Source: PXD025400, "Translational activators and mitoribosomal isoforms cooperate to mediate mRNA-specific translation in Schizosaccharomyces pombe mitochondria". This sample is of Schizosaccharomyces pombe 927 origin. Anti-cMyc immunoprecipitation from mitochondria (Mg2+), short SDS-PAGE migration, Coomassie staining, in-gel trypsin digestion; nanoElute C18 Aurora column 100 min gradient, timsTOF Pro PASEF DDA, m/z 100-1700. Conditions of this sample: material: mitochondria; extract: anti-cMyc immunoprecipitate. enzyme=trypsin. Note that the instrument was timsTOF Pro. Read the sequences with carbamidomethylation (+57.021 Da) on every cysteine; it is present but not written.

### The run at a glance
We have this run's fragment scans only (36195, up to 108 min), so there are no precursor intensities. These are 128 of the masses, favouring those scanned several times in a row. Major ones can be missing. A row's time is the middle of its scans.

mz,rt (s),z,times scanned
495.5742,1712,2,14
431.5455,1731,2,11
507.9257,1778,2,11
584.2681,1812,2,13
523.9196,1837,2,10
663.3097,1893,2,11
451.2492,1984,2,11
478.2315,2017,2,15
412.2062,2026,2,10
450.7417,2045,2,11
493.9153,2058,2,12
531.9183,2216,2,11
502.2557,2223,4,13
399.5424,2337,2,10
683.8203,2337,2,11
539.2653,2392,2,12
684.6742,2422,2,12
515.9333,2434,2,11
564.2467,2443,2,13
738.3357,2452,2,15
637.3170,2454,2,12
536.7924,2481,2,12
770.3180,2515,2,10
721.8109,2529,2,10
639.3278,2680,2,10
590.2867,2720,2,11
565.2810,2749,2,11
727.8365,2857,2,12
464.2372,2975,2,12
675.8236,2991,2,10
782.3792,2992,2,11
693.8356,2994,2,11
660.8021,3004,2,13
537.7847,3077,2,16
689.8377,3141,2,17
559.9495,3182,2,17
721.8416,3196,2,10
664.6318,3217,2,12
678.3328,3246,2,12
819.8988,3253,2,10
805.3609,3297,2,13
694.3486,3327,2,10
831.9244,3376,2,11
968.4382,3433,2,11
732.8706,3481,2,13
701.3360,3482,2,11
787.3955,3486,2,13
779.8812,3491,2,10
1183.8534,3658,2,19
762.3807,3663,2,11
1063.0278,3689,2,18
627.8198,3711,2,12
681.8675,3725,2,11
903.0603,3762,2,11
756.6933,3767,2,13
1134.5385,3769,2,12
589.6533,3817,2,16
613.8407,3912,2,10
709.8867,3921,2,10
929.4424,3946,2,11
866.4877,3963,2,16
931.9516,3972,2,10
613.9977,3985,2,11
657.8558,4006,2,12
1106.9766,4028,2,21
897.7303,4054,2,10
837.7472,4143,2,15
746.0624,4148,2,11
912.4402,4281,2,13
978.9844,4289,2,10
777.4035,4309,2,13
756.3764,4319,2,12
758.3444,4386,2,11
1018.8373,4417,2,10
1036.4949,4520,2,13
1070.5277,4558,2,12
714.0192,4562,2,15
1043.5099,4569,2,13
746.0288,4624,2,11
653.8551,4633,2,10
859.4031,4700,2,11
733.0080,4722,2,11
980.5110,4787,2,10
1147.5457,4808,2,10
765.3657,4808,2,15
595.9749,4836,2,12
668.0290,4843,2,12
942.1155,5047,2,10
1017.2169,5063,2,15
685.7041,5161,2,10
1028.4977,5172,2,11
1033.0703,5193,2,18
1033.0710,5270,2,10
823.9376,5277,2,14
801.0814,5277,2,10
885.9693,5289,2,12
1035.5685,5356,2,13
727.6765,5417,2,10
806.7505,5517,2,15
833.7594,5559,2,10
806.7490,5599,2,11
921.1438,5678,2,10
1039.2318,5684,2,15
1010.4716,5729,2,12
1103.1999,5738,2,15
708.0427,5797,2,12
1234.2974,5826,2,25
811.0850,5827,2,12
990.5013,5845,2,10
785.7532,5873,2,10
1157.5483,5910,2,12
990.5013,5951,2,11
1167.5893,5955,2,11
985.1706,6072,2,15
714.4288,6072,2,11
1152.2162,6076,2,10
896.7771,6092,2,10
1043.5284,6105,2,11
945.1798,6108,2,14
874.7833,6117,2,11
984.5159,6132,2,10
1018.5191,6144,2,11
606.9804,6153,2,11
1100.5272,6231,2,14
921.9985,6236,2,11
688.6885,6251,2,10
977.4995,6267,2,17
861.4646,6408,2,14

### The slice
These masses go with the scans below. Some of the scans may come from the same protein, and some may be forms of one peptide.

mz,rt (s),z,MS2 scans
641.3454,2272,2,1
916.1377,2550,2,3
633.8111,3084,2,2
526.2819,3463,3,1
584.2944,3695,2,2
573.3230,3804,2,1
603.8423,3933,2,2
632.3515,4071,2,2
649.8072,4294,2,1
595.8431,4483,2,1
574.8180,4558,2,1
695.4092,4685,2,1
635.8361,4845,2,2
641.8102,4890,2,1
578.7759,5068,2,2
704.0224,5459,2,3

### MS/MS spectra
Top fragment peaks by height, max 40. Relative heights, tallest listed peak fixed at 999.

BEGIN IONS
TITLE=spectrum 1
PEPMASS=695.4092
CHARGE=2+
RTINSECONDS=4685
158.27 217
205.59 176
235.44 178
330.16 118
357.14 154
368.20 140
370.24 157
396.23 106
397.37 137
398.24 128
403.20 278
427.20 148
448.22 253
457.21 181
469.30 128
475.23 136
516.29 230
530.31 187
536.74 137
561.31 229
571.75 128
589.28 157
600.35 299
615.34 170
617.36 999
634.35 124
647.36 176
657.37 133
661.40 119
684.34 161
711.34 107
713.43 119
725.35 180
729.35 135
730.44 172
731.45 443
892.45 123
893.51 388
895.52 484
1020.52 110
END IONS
Best match: VLGNLYISALQAK
Match confidence: probable
Source protein: Pentatricopeptide repeat-containing protein 8, mitochondrial (ppr8, O94615)
Labelled peaks: 398.24 (int. LGNL); 448.22 (int. GNLY); 617.36 (y6); 713.43 (y7-NH3); 730.44 (y7); 893.51 (y8)

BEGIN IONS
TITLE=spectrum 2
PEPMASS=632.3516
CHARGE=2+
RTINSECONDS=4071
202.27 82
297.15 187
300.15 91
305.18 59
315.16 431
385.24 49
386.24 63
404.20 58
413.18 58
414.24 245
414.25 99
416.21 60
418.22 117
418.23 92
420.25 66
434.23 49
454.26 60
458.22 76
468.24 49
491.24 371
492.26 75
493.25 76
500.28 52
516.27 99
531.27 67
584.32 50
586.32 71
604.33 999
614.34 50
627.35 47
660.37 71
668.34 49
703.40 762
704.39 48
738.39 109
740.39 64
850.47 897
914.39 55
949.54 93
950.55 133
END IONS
Best match: LSNVFVIGETGK
Match confidence: confident
Source protein: Small ribosomal subunit protein eS4A (rps401, P87158) (or a close relative)
Labelled peaks: 297.15 (b3-H2O); 300.15 (int. IGE); 305.18 (y3); 315.16 (b3); 386.24 (a4); 414.24 (b4); 416.21 (y4-H2O); 434.23 (y4); 491.24 (y5); 586.32 (y6-H2O); 604.33 (y6); 660.37 (b6); 703.40 (y7); 850.47 (y8); 949.54 (y9)

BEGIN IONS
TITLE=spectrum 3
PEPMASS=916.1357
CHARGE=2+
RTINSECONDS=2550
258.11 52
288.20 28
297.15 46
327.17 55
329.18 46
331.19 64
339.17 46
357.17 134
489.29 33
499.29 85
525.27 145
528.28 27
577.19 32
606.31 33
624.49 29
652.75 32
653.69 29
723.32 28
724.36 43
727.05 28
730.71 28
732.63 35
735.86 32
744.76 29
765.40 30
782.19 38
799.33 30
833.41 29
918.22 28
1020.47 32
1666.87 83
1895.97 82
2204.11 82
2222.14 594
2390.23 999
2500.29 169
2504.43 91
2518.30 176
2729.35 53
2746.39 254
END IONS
Best match: unassigned

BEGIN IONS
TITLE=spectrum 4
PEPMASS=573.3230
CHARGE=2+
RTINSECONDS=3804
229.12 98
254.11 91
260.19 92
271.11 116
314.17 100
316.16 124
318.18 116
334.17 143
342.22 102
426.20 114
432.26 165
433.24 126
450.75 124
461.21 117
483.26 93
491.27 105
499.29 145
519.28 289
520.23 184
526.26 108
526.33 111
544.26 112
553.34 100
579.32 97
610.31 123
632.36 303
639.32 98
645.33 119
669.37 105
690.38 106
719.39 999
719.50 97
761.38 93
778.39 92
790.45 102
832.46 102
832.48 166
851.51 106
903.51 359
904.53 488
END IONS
Best match: LEAISISVADK
Match confidence: confident
Source protein: Pentatricopeptide repeat-containing protein 8, mitochondrial (ppr8, O94615)
Labelled peaks: 314.17 (b3); 519.28 (y5); 632.36 (y6); 719.39 (y7); 832.48 (y8); 903.51 (y9)

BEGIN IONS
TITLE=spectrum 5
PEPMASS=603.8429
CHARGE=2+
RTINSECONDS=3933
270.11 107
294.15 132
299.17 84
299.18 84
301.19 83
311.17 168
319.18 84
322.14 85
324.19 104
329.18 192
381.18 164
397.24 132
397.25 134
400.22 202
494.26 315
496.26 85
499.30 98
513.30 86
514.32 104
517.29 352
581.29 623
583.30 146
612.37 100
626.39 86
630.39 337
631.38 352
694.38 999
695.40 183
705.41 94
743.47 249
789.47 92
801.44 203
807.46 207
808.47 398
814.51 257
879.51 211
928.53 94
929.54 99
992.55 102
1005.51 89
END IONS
Best match: LTNAILSLSM[+15.9949]K
Match confidence: confident
Source protein: Pentatricopeptide repeat-containing protein 8, mitochondrial (ppr8, O94615)
Labelled peaks: 294.15 (y2); 299.17 (int. NAI); 301.19 (a3); 311.17 (b3-H2O); 329.18 (b3); 381.18 (y3); 400.22 (b4); 494.26 (y4); 513.30 (b5); 581.29 (y5); 626.39 (b6); 694.38 (y6); 695.40 (b7-H2O); 789.47 (y7-H2O); 807.46 (y7); 814.51 (y8-CH4SO); 992.55 (y9)

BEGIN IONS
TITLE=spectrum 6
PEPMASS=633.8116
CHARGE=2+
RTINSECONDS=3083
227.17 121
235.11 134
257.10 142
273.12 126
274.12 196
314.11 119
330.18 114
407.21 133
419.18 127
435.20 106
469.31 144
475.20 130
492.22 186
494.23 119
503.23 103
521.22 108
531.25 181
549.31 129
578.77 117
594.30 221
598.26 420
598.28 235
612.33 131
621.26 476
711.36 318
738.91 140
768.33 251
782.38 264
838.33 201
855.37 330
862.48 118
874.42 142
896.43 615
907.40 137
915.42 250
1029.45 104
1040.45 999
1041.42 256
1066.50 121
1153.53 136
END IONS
Best match: ILGGASFEQCGK
Match confidence: confident
Source protein: Pentatricopeptide repeat-containing protein 8, mitochondrial (ppr8, O94615)
Labelled peaks: 227.17 (b2); 273.12 (int. GGAS); 419.18 (y7-H2O^2+); 475.20 (y4-NH3); 492.22 (y4); 621.26 (y5); 768.33 (y6); 838.33 (y7-NH3); 855.37 (y7); 1040.45 (y10); 1153.53 (y11)

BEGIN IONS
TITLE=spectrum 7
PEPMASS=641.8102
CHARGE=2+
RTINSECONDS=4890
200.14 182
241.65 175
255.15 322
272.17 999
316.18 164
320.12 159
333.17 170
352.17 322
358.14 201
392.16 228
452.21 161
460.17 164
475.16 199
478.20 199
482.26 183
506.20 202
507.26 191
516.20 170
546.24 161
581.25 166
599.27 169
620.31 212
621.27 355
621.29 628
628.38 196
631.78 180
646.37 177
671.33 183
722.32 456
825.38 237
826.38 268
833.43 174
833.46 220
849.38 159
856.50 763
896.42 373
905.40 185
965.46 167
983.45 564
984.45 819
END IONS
Best match: WLSAGFDMIDK
Match confidence: probable
Source protein: Pentatricopeptide repeat-containing protein 8, mitochondrial (ppr8, O94615)
Labelled peaks: 272.17 (a2); 320.12 (int. GFD); 621.29 (y5); 825.38 (y7); 896.42 (y8); 983.45 (y9)

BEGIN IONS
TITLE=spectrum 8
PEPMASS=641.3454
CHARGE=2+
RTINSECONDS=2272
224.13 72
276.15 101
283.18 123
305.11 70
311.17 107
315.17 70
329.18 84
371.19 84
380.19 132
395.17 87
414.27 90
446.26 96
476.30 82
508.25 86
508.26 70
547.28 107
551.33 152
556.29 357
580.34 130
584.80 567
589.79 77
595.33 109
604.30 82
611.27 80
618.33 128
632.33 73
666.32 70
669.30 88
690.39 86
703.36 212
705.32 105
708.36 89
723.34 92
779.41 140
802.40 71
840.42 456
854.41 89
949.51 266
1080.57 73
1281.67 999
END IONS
Best match: IGSAIHEQLEGK
Match confidence: confident
Source protein: Pentatricopeptide repeat-containing protein 8, mitochondrial (ppr8, O94615)
Labelled peaks: 311.17 (b4-H2O); 315.17 (y3-H2O); 329.18 (b4); 371.19 (int. EQL); 380.19 (int. IHE); 395.17 (int. HEQ); 446.26 (y4); 508.25 (int. IHEQ); 547.28 (y10-H2O^2+); 556.29 (y10^2+); 584.80 (y11^2+); 632.33 (prec-H2O^2+); 703.36 (y6); 708.36 (b7); 840.42 (y7); 949.51 (b9); 1281.67 (prec)

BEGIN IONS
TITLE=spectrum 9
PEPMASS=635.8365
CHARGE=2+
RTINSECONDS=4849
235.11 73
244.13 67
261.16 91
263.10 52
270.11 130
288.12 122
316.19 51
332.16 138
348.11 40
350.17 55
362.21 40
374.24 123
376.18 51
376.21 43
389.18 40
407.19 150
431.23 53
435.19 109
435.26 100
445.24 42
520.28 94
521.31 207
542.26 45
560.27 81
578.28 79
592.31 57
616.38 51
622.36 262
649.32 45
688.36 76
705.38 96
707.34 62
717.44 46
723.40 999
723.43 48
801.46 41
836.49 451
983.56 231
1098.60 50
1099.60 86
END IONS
Best match: ATDFITTFINK
Match confidence: confident
Source protein: Pentatricopeptide repeat-containing protein 8, mitochondrial (ppr8, O94615)
Labelled peaks: 244.13 (y2-NH3); 261.16 (y2); 270.11 (b3-H2O); 288.12 (b3); 316.19 (int. ITT); 332.16 (int. TTF-H2O); 350.17 (int. TTF); 362.21 (y6^2+); 374.24 (y3); 376.18 (int. DFI); 407.19 (a4); 435.19 (b4); 521.31 (y4); 622.36 (y5); 649.32 (b6); 705.38 (y6-H2O); 723.40 (y6); 836.49 (y7); 983.56 (y8); 1098.60 (y9)

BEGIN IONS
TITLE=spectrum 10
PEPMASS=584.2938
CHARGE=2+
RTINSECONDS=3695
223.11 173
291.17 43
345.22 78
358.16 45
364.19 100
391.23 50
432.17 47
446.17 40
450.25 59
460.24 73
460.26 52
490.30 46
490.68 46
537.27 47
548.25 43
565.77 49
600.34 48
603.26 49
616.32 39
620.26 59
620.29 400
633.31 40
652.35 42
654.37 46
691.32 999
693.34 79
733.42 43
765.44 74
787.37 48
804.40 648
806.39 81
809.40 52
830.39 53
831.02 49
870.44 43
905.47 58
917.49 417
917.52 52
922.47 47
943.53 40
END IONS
Best match: SYILACDGLR
Match confidence: confident
Source protein: Large ribosomal subunit protein uL2m (rml2, Q9Y7P4)
Labelled peaks: 223.11 (a2); 345.22 (y3); 446.17 (int. CDGL); 450.25 (y8-H2O^2+); 460.26 (y4); 603.26 (y5-NH3); 620.29 (y5); 691.32 (y6); 787.37 (y7-NH3); 804.40 (y7); 917.49 (y8)

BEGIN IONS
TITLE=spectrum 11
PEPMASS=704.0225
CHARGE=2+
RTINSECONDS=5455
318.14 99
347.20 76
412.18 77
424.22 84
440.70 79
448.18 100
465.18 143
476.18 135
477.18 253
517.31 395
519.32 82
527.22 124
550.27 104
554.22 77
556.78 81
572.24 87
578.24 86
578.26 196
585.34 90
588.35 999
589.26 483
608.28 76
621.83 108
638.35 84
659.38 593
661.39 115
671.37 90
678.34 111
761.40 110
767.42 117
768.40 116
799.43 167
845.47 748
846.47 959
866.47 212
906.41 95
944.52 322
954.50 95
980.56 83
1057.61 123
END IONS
Best match: no peptide assigned

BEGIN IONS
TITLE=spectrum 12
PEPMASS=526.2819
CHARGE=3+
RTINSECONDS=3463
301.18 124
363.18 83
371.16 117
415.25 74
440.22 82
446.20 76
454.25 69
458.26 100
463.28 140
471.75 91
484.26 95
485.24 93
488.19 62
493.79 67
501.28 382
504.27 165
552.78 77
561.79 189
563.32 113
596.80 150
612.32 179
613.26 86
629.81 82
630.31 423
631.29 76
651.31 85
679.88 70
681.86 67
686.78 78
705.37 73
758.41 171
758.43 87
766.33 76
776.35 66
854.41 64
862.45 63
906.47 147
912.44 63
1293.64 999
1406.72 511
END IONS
Best match: GLITADTFKEPTQR
Match confidence: probable
Source protein: Large ribosomal subunit protein eL27A (rpl2701, O14388)
Labelled peaks: 484.26 (y4-NH3); 501.28 (y4); 552.78 (y9-NH3^2+); 596.80 (y10^2+); 612.32 (y5-H2O); 630.31 (y5); 758.41 (y6); 1293.64 (y11); 1406.72 (y12)

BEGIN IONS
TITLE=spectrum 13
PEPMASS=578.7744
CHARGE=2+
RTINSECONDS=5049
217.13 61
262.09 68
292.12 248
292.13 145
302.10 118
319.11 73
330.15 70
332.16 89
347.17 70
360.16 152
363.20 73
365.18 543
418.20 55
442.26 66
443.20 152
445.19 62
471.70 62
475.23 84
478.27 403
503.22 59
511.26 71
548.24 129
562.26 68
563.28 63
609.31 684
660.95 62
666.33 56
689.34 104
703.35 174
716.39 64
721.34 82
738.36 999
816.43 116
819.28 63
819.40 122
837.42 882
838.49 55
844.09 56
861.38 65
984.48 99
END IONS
Best match: no confident match

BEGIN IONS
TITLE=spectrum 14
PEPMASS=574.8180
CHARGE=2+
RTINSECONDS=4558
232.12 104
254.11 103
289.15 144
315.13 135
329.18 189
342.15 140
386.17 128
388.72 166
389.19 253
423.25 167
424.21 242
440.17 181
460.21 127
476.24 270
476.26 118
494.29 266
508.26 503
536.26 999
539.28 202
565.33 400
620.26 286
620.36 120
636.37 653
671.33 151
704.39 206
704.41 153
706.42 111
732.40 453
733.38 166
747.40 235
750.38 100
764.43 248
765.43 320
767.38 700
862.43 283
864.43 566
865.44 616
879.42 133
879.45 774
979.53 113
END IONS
Best match: GLVDQAAAYLK
Match confidence: confident
Source protein: Pentatricopeptide repeat-containing protein 8, mitochondrial (ppr8, O94615)
Labelled peaks: 315.13 (int. DQA); 386.17 (int. DQAA); 423.25 (y3); 494.29 (y4); 565.33 (y5); 636.37 (y6); 747.40 (y7-NH3); 764.43 (y7); 862.43 (y8-NH3); 879.45 (y8)

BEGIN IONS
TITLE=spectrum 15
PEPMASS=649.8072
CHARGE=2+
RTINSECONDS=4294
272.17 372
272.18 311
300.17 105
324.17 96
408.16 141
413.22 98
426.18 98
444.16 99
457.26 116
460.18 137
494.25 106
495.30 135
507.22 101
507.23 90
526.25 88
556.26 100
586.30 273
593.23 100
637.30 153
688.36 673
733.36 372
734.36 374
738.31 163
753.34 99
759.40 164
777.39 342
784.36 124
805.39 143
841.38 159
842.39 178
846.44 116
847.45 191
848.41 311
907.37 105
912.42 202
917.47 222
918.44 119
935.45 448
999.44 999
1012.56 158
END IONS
Compared with scan 7, the neutral mass is about 15.99 Da heavier. Shifted by that mass: scan 7's y5 to 637.30, y7 to 841.38, y8 to 912.42, y9 to 999.44.
Best match: WLSAGFDM[+15.9949]IDK
Match confidence: confident
Source protein: Pentatricopeptide repeat-containing protein 8, mitochondrial (ppr8, O94615)
Labelled peaks: 272.17 (a2); 300.17 (b2); 637.30 (y5); 784.36 (y6); 841.38 (y7); 912.42 (y8); 935.45 (y9-CH4SO); 999.44 (y9)

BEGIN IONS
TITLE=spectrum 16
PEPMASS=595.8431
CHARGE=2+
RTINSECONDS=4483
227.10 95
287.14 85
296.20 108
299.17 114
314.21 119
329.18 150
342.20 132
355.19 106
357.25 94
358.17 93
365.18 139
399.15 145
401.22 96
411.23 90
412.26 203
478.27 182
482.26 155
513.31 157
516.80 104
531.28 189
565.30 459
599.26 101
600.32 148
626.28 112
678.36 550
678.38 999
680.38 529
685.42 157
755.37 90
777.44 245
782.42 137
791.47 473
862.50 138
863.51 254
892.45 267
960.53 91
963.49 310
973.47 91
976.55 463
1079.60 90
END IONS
Relative to scan 5, the neutral mass is about 16.00 Da lighter. Shared peaks include that scan's b3. Moved by the same mass: scan 5's y3 to 365.18, y4 to 478.27, y5 to 565.30, y6 to 678.38, y7 to 791.47.
Best match: LTNAILSLSMK
Match confidence: confident
Source protein: Pentatricopeptide repeat-containing protein 8, mitochondrial (ppr8, O94615)
Labelled peaks: 296.20 (int. ILS-H2O); 314.21 (int. ILS); 329.18 (b3); 365.18 (y3); 412.26 (int. NAIL); 478.27 (y4); 565.30 (y5); 678.38 (y6); 791.47 (y7); 862.50 (y8); 976.55 (y9)
Probably mixed in: INADVFADIGR (2+), giving 299.17 (b3); 531.28 (y5); 678.36 (y6); 892.45 (y8); 963.49 (y9)

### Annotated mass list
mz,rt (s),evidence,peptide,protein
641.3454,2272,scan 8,IGSAIHEQLEGK,ppr8
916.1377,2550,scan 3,no label,-
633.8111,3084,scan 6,ILGGASFEQCGK,ppr8
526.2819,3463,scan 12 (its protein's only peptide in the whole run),GLITADTFKEPTQR,rpl2701 (rests on one peptide)
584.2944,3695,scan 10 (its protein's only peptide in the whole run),SYILACDGLR,rml2 (rests on one peptide)
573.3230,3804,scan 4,LEAISISVADK,ppr8
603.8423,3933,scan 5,LTNAILSLSM[+15.9949]K,ppr8
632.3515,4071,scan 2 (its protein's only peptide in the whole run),LSNVFVIGETGK,rps401 (or a close relative) (rests on one peptide)
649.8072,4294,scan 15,WLSAGFDM[+15.9949]IDK,ppr8
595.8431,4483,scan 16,LTNAILSLSMK,ppr8
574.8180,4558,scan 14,GLVDQAAAYLK,ppr8
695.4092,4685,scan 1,VLGNLYISALQAK,ppr8
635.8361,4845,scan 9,ATDFITTFINK,ppr8
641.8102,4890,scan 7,WLSAGFDMIDK,ppr8
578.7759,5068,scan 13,no label,-
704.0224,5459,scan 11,no label,-

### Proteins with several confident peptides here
- Scans 1, 4, 5, 6, 7, 8, 9, 14, 15 and 16: 8 peptides of Pentatricopeptide repeat-containing protein 8, mitochondrial (ppr8, O94615). These scans cover residues 177-213, 264-274, 324-334, 345-355, 384-394 and 432-442 of its 481 residues.